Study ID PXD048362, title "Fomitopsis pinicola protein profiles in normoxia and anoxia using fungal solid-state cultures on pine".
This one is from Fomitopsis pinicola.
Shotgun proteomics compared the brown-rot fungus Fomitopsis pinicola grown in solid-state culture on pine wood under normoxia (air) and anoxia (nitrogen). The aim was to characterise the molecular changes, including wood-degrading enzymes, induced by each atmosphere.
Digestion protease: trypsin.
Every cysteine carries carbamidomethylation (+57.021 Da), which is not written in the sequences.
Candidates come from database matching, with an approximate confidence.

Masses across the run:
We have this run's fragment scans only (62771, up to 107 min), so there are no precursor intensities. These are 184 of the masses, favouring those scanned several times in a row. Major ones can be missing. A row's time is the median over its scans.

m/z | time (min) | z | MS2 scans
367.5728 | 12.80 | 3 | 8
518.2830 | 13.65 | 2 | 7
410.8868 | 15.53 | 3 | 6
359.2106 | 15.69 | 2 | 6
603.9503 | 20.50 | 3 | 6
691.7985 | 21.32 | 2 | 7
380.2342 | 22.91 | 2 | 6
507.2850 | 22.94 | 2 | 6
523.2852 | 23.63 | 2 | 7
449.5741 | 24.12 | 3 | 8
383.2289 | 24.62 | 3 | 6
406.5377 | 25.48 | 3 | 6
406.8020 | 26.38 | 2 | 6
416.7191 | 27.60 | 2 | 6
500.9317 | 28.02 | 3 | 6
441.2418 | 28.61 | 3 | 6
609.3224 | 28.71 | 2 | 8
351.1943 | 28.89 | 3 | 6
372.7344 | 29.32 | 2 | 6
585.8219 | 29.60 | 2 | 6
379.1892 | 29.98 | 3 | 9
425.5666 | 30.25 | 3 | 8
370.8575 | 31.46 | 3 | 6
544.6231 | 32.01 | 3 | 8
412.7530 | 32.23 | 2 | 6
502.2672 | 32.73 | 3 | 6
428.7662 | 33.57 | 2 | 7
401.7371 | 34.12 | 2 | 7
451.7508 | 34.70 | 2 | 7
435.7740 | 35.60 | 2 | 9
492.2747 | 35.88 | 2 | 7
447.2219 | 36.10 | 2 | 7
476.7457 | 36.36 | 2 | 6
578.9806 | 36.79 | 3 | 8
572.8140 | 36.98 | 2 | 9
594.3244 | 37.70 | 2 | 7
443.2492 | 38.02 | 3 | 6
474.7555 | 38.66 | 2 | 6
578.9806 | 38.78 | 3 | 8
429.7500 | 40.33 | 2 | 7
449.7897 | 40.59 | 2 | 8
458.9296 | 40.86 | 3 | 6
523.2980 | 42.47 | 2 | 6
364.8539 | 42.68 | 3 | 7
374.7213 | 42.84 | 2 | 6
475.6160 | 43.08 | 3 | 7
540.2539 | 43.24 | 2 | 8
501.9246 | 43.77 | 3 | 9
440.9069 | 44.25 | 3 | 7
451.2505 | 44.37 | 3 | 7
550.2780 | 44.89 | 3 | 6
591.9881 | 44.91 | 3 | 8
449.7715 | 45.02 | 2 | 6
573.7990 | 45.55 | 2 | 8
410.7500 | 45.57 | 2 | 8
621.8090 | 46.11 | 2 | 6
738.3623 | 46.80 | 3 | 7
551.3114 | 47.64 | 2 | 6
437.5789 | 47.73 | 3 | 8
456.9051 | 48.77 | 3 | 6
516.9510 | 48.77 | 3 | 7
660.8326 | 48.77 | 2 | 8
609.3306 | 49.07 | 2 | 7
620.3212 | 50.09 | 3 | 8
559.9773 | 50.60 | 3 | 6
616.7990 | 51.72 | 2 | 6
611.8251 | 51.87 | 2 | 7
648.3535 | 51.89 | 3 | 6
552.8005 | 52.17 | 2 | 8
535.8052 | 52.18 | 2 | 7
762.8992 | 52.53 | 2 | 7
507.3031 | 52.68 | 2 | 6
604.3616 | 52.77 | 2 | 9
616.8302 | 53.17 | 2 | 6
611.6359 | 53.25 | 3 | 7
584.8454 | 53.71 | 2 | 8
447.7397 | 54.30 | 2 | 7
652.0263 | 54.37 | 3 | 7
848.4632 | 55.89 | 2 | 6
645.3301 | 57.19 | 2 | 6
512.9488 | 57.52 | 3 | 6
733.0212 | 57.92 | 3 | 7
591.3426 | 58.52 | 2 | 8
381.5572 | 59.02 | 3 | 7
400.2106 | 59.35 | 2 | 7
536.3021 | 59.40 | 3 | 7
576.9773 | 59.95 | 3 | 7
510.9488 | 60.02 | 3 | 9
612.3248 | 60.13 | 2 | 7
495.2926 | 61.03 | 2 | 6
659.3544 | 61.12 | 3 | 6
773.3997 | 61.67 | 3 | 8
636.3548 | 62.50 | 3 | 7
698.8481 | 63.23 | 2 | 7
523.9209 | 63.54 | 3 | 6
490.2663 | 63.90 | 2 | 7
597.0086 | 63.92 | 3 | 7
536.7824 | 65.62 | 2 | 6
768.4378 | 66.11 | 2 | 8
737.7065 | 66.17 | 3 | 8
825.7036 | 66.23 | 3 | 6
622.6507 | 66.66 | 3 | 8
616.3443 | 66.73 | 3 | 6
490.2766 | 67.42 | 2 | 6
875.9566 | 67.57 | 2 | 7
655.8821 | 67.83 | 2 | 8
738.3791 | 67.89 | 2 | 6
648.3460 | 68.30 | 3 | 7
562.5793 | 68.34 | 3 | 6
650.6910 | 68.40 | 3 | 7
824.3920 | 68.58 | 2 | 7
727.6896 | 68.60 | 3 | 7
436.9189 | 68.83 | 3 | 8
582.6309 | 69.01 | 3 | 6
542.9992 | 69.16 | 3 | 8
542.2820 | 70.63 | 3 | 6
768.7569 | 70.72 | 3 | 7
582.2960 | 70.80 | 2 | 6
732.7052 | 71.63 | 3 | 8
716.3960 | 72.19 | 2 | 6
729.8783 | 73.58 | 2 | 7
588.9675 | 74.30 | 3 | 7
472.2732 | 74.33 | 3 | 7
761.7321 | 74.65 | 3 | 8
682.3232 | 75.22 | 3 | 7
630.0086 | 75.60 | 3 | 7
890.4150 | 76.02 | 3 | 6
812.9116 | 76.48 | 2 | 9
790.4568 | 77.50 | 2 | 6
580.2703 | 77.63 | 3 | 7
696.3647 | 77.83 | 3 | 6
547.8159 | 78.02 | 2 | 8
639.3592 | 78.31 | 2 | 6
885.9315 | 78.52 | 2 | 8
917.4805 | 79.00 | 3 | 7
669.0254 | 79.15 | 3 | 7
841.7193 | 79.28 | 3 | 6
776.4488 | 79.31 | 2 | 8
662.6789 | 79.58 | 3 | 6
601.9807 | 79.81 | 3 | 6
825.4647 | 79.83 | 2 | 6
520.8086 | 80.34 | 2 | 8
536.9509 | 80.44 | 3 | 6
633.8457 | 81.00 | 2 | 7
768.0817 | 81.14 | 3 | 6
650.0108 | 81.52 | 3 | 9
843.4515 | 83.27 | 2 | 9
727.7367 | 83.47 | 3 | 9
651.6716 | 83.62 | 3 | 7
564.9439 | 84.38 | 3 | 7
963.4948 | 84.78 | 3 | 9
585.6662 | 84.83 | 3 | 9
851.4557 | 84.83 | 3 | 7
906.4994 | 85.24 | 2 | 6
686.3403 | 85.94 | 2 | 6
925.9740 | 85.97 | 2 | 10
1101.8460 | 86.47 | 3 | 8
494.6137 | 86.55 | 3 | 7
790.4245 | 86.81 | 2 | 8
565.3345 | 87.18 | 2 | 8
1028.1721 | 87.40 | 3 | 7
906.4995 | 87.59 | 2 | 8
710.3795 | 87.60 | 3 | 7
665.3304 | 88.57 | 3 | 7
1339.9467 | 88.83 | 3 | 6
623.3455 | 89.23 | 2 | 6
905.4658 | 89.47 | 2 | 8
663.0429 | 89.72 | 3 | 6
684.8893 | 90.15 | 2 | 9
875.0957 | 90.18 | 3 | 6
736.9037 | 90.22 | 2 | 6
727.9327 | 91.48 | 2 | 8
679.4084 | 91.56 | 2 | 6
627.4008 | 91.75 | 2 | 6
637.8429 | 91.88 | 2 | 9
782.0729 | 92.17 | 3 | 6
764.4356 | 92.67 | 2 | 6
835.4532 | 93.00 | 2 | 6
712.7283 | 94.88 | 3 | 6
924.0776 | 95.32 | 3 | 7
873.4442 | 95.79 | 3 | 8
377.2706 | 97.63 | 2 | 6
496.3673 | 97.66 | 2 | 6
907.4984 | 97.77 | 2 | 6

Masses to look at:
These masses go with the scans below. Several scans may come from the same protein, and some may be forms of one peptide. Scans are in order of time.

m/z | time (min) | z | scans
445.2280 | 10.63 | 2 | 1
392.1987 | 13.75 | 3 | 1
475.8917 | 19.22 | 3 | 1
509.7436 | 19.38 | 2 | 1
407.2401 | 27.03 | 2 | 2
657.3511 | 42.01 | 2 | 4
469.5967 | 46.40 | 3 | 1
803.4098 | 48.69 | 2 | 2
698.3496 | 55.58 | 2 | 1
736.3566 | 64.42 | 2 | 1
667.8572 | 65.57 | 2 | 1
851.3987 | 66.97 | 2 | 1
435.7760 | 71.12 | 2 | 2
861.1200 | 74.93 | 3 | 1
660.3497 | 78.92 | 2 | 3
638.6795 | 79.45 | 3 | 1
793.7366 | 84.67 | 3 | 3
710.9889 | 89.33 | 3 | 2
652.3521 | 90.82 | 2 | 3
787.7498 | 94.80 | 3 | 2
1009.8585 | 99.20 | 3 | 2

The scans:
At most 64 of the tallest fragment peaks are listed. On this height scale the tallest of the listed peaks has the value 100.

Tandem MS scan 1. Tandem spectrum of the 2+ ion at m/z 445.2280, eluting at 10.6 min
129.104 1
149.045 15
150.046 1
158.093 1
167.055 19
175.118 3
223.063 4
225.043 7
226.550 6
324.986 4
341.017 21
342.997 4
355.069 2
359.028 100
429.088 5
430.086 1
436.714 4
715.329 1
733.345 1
Match: RTEAQER
Estimated probability: 0.90
Source protein: Eukaryotic translation initiation factor 3 subunit F (FOMPIDRAFT_1151491, S8F2J7, Fomitopsis schrenkii)
Fragment assignments:
436.714: precursor-NH3++
175.118: y1+
158.093: y1-NH3+
733.345: y6+
715.329: b6+

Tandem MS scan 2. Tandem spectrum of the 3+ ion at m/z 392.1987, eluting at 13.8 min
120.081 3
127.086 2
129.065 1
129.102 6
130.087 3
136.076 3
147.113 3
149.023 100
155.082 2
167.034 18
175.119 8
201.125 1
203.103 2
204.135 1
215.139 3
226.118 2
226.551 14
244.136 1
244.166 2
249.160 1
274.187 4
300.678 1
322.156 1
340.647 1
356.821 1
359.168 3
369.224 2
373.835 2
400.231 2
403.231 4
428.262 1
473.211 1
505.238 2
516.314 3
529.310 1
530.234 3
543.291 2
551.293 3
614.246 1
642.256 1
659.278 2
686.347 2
Match: RSDNGEIEVR
Estimated probability: 0.90
Source protein: Eukaryotic translation initiation factor 3 subunit F (FOMPIDRAFT_1151491, S8F2J7, Fomitopsis schrenkii)
Fragment assignments:
175.119: y1+
274.187: y2+
403.231: y3+
359.168: b3+
530.234: b5+
516.314: y4+
659.278: b6+
473.211: b4+

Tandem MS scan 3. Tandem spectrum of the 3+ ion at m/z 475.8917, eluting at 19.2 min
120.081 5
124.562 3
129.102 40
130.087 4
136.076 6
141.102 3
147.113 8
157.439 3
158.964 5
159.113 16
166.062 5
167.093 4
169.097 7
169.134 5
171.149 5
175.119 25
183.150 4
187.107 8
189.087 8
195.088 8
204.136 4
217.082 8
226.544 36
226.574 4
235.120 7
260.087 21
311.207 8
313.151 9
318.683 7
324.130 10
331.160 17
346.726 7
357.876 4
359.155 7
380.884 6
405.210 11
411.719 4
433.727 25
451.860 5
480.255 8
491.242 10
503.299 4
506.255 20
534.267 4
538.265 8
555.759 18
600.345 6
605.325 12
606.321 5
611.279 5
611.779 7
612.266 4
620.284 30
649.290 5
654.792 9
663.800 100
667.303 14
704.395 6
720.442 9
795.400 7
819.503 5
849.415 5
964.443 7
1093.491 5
Match: VSEEDTERGFTR
Estimated probability: 0.99
Source protein: TauD/TfdA-like domain-containing protein (FOMPIDRAFT_1026099, S8DQ07, Fomitopsis schrenkii)
Fragment assignments:
663.800: y11++
620.284: y10++
175.119: y1+
433.727: y7++
555.759: y9++
159.113: a2+
491.242: y8++
654.792: y11-H2O++
217.082: internal SE
187.107: b2+
189.087: internal SE-CO
480.255: y4+
611.779: y10-H2O++ 13C
318.683: y5++
169.097: b2-H2O+
964.443: y8-NH3+
611.279: y10-H2O++
120.081: Imm-F
849.415: y7-NH3+
1093.491: y9-NH3+
Probably mixed in: GHELPVKEAYER [z=3] - b2+ 195.088, b3+ 324.130, b5+ 534.267, y4+ 538.265, y5+ 667.303, y6+ 795.400

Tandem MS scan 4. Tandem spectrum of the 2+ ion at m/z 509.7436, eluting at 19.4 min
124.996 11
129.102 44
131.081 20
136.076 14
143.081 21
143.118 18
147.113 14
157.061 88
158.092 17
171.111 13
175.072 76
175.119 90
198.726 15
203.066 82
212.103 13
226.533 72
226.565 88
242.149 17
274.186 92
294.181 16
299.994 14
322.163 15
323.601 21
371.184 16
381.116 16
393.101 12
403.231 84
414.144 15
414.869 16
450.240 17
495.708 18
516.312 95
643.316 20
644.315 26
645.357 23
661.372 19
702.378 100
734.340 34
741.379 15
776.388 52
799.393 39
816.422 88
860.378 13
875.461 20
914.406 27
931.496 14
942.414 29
Against scan 2, the neutral mass is about 156.10 Da lighter. Shared peaks include that scan's y1+, y2+, y3+ and y4+. Shifted by that mass: scan 2's b3+ to 203.066 (b2+ here).
Match: SDNGEIEVR
Estimated probability: 0.99
Source protein: Eukaryotic translation initiation factor 3 subunit F (FOMPIDRAFT_1151491, S8F2J7, Fomitopsis schrenkii)
Fragment assignments:
702.378: y6+
516.312: y4+
274.186: y2+
175.119: y1+
816.422: y7+
403.231: y3+
203.066: b2+
175.072: a2+
799.393: y7-NH3+
645.357: y5+
158.092: y1-NH3+

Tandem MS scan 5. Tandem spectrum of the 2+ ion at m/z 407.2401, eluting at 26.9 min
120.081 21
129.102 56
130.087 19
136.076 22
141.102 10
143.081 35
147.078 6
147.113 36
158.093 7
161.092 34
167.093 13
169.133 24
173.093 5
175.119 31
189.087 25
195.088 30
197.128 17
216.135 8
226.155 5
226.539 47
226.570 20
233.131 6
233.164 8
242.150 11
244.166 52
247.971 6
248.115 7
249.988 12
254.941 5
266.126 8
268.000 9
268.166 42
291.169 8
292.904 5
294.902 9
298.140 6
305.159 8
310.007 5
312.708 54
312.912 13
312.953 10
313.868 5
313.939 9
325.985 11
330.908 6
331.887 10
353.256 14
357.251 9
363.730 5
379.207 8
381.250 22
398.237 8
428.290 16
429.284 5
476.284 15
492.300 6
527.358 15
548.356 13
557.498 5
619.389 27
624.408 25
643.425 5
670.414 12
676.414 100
Match: HGALLFR
Estimated probability: 0.99
Source protein: TauD/TfdA-like domain-containing protein (FOMPIDRAFT_1026099, S8DQ07, Fomitopsis schrenkii)
Fragment assignments:
676.414: y6+
175.119: y1+
195.088: b2+
619.389: y5+
120.081: Imm-F
167.093: a2+
548.356: y4+
242.150: internal GAL
305.159: y2-NH3+
379.207: b4+
398.237: precursor-H2O++
266.126: b3+
248.115: b3-H2O+
158.093: y1-NH3+
Probably mixed in: STPVALPK [z=2] - y1+ 147.113, b2+ 189.087, y2+ 244.166, y3+ 357.251, y4+ 428.290, y5+ 527.358, y6+ 624.408

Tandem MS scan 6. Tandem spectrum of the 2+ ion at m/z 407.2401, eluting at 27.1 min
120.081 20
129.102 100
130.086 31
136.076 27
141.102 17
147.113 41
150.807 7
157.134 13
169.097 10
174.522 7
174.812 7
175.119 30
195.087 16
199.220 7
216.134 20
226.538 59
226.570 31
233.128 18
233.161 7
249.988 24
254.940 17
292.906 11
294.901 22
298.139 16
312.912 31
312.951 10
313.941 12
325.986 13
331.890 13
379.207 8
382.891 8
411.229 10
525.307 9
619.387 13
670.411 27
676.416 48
Same precursor as scan 5 and at about the same time. The peaks in common include that scan's b2+, b4+, y1+, y5+ and y6+.
Match: HGALLFR
Estimated probability: 0.90
Source protein: TauD/TfdA-like domain-containing protein (FOMPIDRAFT_1026099, S8DQ07, Fomitopsis schrenkii)
Fragment assignments:
676.416: y6+
175.119: y1+
120.081: Imm-F
195.087: b2+
619.387: y5+
379.207: b4+

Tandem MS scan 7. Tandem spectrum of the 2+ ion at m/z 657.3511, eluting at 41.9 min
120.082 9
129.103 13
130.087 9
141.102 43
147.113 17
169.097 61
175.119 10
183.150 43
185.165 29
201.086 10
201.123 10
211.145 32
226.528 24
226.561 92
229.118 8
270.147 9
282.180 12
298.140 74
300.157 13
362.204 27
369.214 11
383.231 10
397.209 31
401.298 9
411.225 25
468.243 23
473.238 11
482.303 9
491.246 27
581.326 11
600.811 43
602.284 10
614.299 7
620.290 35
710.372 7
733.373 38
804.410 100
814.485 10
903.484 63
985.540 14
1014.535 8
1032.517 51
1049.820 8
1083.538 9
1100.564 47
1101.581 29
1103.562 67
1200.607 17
Match: LPAEVAIEENTK
Estimated probability: 0.99
Source protein: TIM-barrel domain-containing protein (FOMPIDRAFT_1019943, S8DTQ8, Fomitopsis schrenkii)
Fragment assignments:
804.410: y7+
298.140: internal PAE
1103.562: y10+
903.484: y8+
169.097: internal PA
1032.517: y9+
600.811: y11++
141.102: internal PA-CO
183.150: a2+
733.373: y6+
620.290: y5+
211.145: b2+
397.209: internal PAEV
362.204: y3+
491.246: y4+
411.225: b4+
468.243: internal PAEVA
147.113: y1+
1200.607: y11+
129.103: y1-H2O+
300.157: internal AEV
282.180: b3+
473.238: y4-H2O+
581.326: b6+
201.086: internal AE
383.231: a4+
201.123: internal EV-CO
602.284: y5-H2O+
130.087: y1-NH3+
229.118: internal EV

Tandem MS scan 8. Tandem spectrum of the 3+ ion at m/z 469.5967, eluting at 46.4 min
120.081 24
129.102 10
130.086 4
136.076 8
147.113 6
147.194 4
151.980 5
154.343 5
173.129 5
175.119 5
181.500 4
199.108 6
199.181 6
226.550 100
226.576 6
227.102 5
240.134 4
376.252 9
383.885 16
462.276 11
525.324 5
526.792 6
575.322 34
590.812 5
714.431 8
Match: unassigned

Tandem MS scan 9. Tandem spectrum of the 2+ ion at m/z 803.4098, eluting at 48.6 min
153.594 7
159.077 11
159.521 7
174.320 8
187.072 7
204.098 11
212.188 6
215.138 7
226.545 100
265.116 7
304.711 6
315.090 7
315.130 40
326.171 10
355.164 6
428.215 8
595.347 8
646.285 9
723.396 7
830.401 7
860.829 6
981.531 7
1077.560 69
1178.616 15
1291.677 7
Match: DAQLTPEQQYALTK
Estimated probability: 0.90
Source protein: TauD/TfdA-like domain-containing protein (FOMPIDRAFT_1026099, S8DQ07, Fomitopsis schrenkii)
Fragment assignments:
1077.560: y9+
315.130: b3+
1178.616: y10+
159.077: a2+
646.285: internal PEQQY
595.347: y5+
428.215: b4+
187.072: b2+
215.138: internal LT
355.164: internal PEQ

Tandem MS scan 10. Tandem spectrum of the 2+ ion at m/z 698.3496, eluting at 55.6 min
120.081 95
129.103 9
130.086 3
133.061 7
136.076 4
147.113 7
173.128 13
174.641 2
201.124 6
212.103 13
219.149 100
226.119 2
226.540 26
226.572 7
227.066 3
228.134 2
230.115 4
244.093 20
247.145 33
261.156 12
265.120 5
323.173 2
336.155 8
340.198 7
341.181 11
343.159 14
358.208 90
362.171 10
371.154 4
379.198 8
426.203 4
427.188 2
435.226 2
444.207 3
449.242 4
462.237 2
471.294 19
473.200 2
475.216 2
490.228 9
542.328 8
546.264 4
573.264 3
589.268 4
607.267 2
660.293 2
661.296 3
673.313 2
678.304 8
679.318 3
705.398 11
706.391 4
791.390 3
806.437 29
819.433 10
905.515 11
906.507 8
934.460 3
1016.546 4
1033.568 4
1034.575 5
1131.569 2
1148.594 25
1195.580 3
Match: TVFNDPTNFNVK
Estimated probability: 0.40
Source protein: Eukaryotic translation initiation factor 4E (DAEQUDRAFT_807421, A0A165UNQ4, Daedalea quercina), if the peptide is right
Fragment assignments:
120.081: Imm-F
173.128: a2+
819.433: y7+
129.103: y1-H2O+
147.113: y1+
201.124: b2+
130.086: y1-NH3+
1195.580: y10+
934.460: y8+
462.237: b4+
Probably mixed in: FVDQVTYALPNK [z=2] - b2+ 247.145, y2+ 261.156, y3+ 358.208, b3+ 362.171, y4+ 471.294, b4+ 490.228, y5+ 542.328, y6+ 705.398, y7+ 806.437, y8+ 905.515, y9+ 1033.568, y10+ 1148.594

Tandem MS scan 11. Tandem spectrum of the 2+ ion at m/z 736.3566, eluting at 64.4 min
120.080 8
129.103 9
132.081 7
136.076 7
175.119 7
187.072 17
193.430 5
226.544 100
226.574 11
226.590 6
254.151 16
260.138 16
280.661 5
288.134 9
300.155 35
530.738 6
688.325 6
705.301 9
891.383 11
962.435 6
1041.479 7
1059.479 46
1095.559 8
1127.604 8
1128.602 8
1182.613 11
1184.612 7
Match: EGIIPAWEDEANK
Estimated probability: 0.99
Source protein: Eukaryotic translation initiation factor 4E (DAEQUDRAFT_807421, A0A165UNQ4, Daedalea quercina)
Fragment assignments:
1059.479: y9+
300.155: b3+
187.072: b2+
891.383: y7+
129.103: y1-H2O+
705.301: y6+
1041.479: y9-H2O+
962.435: y8+

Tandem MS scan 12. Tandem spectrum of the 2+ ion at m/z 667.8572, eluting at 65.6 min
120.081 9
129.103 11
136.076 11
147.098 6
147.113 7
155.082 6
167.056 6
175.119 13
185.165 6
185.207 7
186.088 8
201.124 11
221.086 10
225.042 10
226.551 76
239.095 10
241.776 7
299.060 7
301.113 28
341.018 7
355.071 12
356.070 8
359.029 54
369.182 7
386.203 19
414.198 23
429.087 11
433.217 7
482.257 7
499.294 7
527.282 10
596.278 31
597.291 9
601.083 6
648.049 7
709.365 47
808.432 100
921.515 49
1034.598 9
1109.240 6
Match: GGADLIVLYNSGR
Estimated probability: 0.99
Source protein: TIM-barrel domain-containing protein (FOMPIDRAFT_1019943, S8DTQ8, Fomitopsis schrenkii)
Fragment assignments:
808.432: y7+
921.515: y8+
709.365: y6+
596.278: y5+
301.113: b4+
414.198: b5+
386.203: a5+
175.119: y1+
136.076: Imm-Y
527.282: b6+
1034.598: y9+
186.088: b3+
433.217: y4+

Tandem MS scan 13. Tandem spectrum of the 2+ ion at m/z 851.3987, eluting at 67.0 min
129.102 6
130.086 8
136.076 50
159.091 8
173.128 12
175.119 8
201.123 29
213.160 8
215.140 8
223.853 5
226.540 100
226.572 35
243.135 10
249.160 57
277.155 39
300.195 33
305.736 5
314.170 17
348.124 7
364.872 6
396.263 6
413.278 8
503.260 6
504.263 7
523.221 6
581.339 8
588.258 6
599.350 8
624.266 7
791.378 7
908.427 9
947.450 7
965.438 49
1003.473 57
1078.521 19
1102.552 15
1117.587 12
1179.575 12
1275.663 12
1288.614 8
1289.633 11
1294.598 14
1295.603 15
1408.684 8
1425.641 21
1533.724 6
Match: YLMDTLGSSTEDLEK
Estimated probability: 0.99
Source protein: Eukaryotic translation initiation factor 3 subunit F (FOMPIDRAFT_1151491, S8F2J7, Fomitopsis schrenkii)
Fragment assignments:
249.160: a2+
136.076: Imm-Y
965.438: y9+
277.155: b2+
1425.641: y13+
1078.521: y10+
1295.603: y12+ 13C
1294.598: y12+
1179.575: y11+
908.427: y8+
130.086: y1-NH3+
348.124: internal MDT
504.263: y4+
624.266: b5+
129.102: y1-H2O+
523.221: b4+
Probably mixed in: TVVIWVPDSGNGTVEK [z=2] - b2+ 201.123, b4+ 413.278, b5+ 599.350, y10+ 1003.473, y12+ 1288.614

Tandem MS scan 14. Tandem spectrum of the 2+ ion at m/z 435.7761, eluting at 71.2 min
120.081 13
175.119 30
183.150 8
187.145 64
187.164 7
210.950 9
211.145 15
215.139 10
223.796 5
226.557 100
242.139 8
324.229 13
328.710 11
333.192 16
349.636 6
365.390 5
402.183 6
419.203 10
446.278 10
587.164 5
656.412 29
Match: TLPLLWK
Estimated probability: 0.20
Not ruled out: TLPILWK (0.05)
Mass alone cannot separate the I and L versions.
Source protein: TauD/TfdA-like domain-containing protein (FOMPIDRAFT_1026099, S8DQ07, Fomitopsis schrenkii), if the peptide is right
Fragment assignments for the leading candidate:
187.145: a2+
656.412: y5+
333.192: y2+
324.229: internal LPL
328.710: y5++
446.278: y3+
215.139: b2+

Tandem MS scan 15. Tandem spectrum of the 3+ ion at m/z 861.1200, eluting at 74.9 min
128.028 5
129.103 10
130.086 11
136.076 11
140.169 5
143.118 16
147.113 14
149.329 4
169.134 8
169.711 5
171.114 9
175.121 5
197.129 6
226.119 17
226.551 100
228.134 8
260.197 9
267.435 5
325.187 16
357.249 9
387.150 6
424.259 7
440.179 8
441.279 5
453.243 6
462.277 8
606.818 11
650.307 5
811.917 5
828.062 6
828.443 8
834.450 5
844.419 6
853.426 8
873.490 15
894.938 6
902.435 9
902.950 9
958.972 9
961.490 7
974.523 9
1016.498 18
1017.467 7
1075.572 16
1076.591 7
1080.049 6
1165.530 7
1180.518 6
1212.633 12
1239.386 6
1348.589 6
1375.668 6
Match: VPQVQLIGNGTVYNHEGLAEAMLK
Estimated probability: 0.90
Source protein: TauD/TfdA-like domain-containing protein (FOMPIDRAFT_1026099, S8DQ07, Fomitopsis schrenkii)
Fragment assignments:
325.187: b3+
147.113: y1+
136.076: Imm-Y
130.086: y1-NH3+
129.103: y1-H2O+
958.972: y18++
902.435: y17++
260.197: y2+
169.134: a2+
462.277: y4+
424.259: b4+
961.490: y9+
894.938: b17-H2O++
1375.668: y12+
197.129: b2+
453.243: internal PQVQ

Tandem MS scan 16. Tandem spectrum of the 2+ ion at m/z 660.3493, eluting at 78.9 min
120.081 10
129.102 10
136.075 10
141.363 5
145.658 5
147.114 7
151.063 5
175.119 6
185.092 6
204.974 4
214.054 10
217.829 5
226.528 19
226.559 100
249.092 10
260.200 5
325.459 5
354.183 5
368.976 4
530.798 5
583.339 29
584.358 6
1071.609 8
Match: TM(ox)FDILPPELK
Estimated probability: 0.90
Source protein: TauD/TfdA-like domain-containing protein (FOMPIDRAFT_1026099, S8DQ07, Fomitopsis schrenkii)
Fragment assignments:
583.339: y5+
129.102: y1-H2O+
120.081: Imm-F
249.092: b2+
1071.609: y9+
147.114: y1+
185.092: b2-CH4SO+
260.200: y2+

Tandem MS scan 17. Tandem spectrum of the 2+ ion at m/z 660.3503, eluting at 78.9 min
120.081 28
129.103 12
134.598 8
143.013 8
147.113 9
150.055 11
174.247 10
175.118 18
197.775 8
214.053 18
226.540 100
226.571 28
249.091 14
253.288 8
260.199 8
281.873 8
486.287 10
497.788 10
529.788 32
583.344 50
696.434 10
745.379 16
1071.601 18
Same precursor as scan 16 and at about the same time. Recurring here: that scan's b2+, y1+, y2+, y5+ and y9+.
Match: TM(ox)FDILPPELK
Estimated probability: 0.99
Source protein: TauD/TfdA-like domain-containing protein (FOMPIDRAFT_1026099, S8DQ07, Fomitopsis schrenkii)
Fragment assignments:
583.344: y5+
120.081: Imm-F
1071.601: y9+
249.091: b2+
129.103: y1-H2O+
486.287: y4+
696.434: y6+
147.113: y1+
260.199: y2+

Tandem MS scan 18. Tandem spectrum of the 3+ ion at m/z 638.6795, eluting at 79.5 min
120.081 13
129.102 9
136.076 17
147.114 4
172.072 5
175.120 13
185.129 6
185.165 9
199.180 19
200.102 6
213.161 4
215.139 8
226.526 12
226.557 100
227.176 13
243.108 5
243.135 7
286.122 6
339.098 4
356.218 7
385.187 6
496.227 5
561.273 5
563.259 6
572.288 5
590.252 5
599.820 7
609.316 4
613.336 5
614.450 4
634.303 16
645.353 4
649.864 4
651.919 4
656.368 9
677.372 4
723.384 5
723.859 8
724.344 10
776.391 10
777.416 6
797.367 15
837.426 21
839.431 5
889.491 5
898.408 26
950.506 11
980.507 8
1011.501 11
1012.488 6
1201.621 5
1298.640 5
Match: unidentified

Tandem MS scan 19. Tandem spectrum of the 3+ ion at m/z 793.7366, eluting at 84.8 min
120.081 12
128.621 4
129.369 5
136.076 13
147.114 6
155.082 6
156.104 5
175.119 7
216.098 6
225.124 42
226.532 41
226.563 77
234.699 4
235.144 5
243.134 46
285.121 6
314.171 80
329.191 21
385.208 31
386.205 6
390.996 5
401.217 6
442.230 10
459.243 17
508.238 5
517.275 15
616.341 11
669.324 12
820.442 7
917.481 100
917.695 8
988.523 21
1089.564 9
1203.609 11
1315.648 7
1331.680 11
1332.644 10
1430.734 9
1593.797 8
Match: (ac)-SLAAGSSAVYVQNTAPGFVSTPGR
Estimated probability: 0.99
Source protein: Eukaryotic translation initiation factor 3 subunit F (FOMPIDRAFT_1151491, S8F2J7, Fomitopsis schrenkii)
Fragment assignments:
917.481: y9+
314.171: b3+
243.134: b2+
225.124: b2-H2O+
385.208: b4+
329.191: y3+
988.523: y10+
459.243: y9++
517.275: y5+
136.076: Imm-Y
669.324: b8-H2O+
120.081: Imm-F
1203.609: y12+
1331.680: y13+
616.341: y6+
442.230: b5+
1430.734: y14+
1089.564: y11+
1593.797: y15+
820.442: y8+
175.119: y1+
216.098: internal NT
155.082: internal PG
401.217: internal PGFV

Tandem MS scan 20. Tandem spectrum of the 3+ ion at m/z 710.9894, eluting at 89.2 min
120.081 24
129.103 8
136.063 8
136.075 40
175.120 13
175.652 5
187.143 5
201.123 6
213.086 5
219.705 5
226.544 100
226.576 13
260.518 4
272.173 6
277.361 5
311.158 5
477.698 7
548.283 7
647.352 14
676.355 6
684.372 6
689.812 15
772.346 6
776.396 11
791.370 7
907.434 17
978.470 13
Match: QNLEETGMSYAMEVEMIR
Estimated probability: 0.90
Source protein: TIM-barrel domain-containing protein (FOMPIDRAFT_1019943, S8DTQ8, Fomitopsis schrenkii)
Fragment assignments:
136.075: Imm-Y
907.434: y7+
647.352: y5+
175.120: y1+
978.470: y8+
776.396: y6+
548.283: y4+
772.346: b7+

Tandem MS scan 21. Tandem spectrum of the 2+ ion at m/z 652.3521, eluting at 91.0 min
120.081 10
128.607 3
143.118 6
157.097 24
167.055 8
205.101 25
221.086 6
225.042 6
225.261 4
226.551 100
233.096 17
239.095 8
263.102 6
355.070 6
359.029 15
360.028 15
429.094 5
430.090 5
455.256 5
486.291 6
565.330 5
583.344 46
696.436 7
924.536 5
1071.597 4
Relative to scan 16, this peptide measures about 15.99 Da lighter. Shared peaks include scan 16's y5+ and y9+. Moved by the same mass: scan 16's b2+ to 233.096.
Match: TMFDILPPELK
Estimated probability: 0.99
Source protein: TauD/TfdA-like domain-containing protein (FOMPIDRAFT_1026099, S8DQ07, Fomitopsis schrenkii)
Fragment assignments:
583.344: y5+
205.101: a2+
233.096: b2+
120.081: Imm-F
696.436: y6+
486.291: y4+
924.536: y8+
565.330: y5-H2O+
1071.597: y9+

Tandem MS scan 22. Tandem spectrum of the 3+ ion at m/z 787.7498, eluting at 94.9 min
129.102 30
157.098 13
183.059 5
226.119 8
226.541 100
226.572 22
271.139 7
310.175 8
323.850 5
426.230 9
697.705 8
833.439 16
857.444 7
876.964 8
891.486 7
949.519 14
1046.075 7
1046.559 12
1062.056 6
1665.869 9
Match: GVNPGALSPEEFKEIEQLLYK
Estimated probability: 0.90
Source protein: TauD/TfdA-like domain-containing protein (FOMPIDRAFT_1026099, S8DQ07, Fomitopsis schrenkii)
Fragment assignments:
129.102: a2+
833.439: y13++
157.098: b2+
1665.869: y13+
697.705: y18+++
226.119: internal PGA
876.964: y14++
310.175: y2+
271.139: b3+

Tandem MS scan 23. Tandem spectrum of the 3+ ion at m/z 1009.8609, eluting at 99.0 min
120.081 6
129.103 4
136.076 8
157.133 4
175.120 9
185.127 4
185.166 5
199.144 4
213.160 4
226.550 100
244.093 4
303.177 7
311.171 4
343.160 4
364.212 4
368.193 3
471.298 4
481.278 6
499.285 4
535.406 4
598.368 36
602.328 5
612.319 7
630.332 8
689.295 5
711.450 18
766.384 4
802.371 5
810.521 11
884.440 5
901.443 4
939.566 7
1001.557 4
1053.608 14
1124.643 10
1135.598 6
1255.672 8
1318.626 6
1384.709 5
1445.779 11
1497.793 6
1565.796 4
Match: GSLAGLMPYGDANAIVLEMANEVLPVVQR
Estimated probability: 0.99
Source protein: TIM-barrel domain-containing protein (FOMPIDRAFT_1019943, S8DTQ8, Fomitopsis schrenkii)
Fragment assignments:
598.368: y5+
711.450: y6+
1053.608: y9+
810.521: y7+
1124.643: y10+
175.120: y1+
630.332: b7+
1255.672: y11+
136.076: Imm-Y
612.319: b7-H2O+
303.177: y2+
939.566: y8+
481.278: b6-H2O+
1318.626: b14+
1497.793: y13+
1384.709: y12+
185.166: internal IV-CO
499.285: b6+
185.127: internal LA
244.093: internal NE
157.133: internal LA-CO
311.171: b4-H2O+
343.160: internal NEV
213.160: internal IV
199.144: internal VV
368.193: b5-H2O+

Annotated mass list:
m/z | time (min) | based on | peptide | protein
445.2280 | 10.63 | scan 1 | RTEAQER | Eukaryotic translation initiation factor 3 subunit F (S8F2J7)
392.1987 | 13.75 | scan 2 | RSDNGEIEVR | Eukaryotic translation initiation factor 3 subunit F (S8F2J7)
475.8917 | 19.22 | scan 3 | VSEEDTERGFTR | TauD/TfdA-like domain-containing protein (S8DQ07)
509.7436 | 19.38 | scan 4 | SDNGEIEVR | Eukaryotic translation initiation factor 3 subunit F (S8F2J7)
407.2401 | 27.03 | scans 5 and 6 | HGALLFR | TauD/TfdA-like domain-containing protein (S8DQ07)
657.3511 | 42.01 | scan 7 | LPAEVAIEENTK | TIM-barrel domain-containing protein (S8DTQ8)
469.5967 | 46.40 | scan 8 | unknown | -
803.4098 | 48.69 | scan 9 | DAQLTPEQQYALTK | TauD/TfdA-like domain-containing protein (S8DQ07)
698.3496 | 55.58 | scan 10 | TVFNDPTNFNVK (only a guess) | Eukaryotic translation initiation factor 4E (A0A165UNQ4), if the peptide is right
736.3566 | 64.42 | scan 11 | EGIIPAWEDEANK | Eukaryotic translation initiation factor 4E (A0A165UNQ4)
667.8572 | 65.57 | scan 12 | GGADLIVLYNSGR | TIM-barrel domain-containing protein (S8DTQ8)
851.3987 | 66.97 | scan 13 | YLMDTLGSSTEDLEK | Eukaryotic translation initiation factor 3 subunit F (S8F2J7)
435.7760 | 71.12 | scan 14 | TLPLLWK (only a guess) | TauD/TfdA-like domain-containing protein (S8DQ07), if the peptide is right
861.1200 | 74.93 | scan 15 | VPQVQLIGNGTVYNHEGLAEAMLK | TauD/TfdA-like domain-containing protein (S8DQ07)
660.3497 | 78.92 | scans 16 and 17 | TM(ox)FDILPPELK | TauD/TfdA-like domain-containing protein (S8DQ07)
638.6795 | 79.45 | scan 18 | unknown | -
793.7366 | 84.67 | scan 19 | (ac)-SLAAGSSAVYVQNTAPGFVSTPGR | Eukaryotic translation initiation factor 3 subunit F (S8F2J7)
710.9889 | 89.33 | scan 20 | QNLEETGMSYAMEVEMIR | TIM-barrel domain-containing protein (S8DTQ8)
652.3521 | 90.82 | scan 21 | TMFDILPPELK | TauD/TfdA-like domain-containing protein (S8DQ07)
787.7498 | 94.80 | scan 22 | GVNPGALSPEEFKEIEQLLYK | TauD/TfdA-like domain-containing protein (S8DQ07)
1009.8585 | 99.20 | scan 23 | GSLAGLMPYGDANAIVLEMANEVLPVVQR | TIM-barrel domain-containing protein (S8DTQ8)

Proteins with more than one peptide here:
- Scans 1, 2, 4, 13 and 19: 5 peptides of Eukaryotic translation initiation factor 3 subunit F (FOMPIDRAFT_1151491, S8F2J7, Fomitopsis schrenkii). These scans cover residues 2-25, 47-53, 62-71 and 250-264 of its 300 residues.
- Scans 3, 5, 6, 9, 15, 16, 17, 21 and 22: 6 peptides of TauD/TfdA-like domain-containing protein (FOMPIDRAFT_1026099, S8DQ07, Fomitopsis schrenkii). These scans cover residues 28-69, 103-126, 138-149 and 207-217 of its 396 residues. Scan 14 may belong here too.
- Scans 7, 12, 20 and 23: 4 peptides of TIM-barrel domain-containing protein (FOMPIDRAFT_1019943, S8DTQ8, Fomitopsis schrenkii). These scans cover residues 41-53, 60-88, 134-151 and 259-270 of its 279 residues.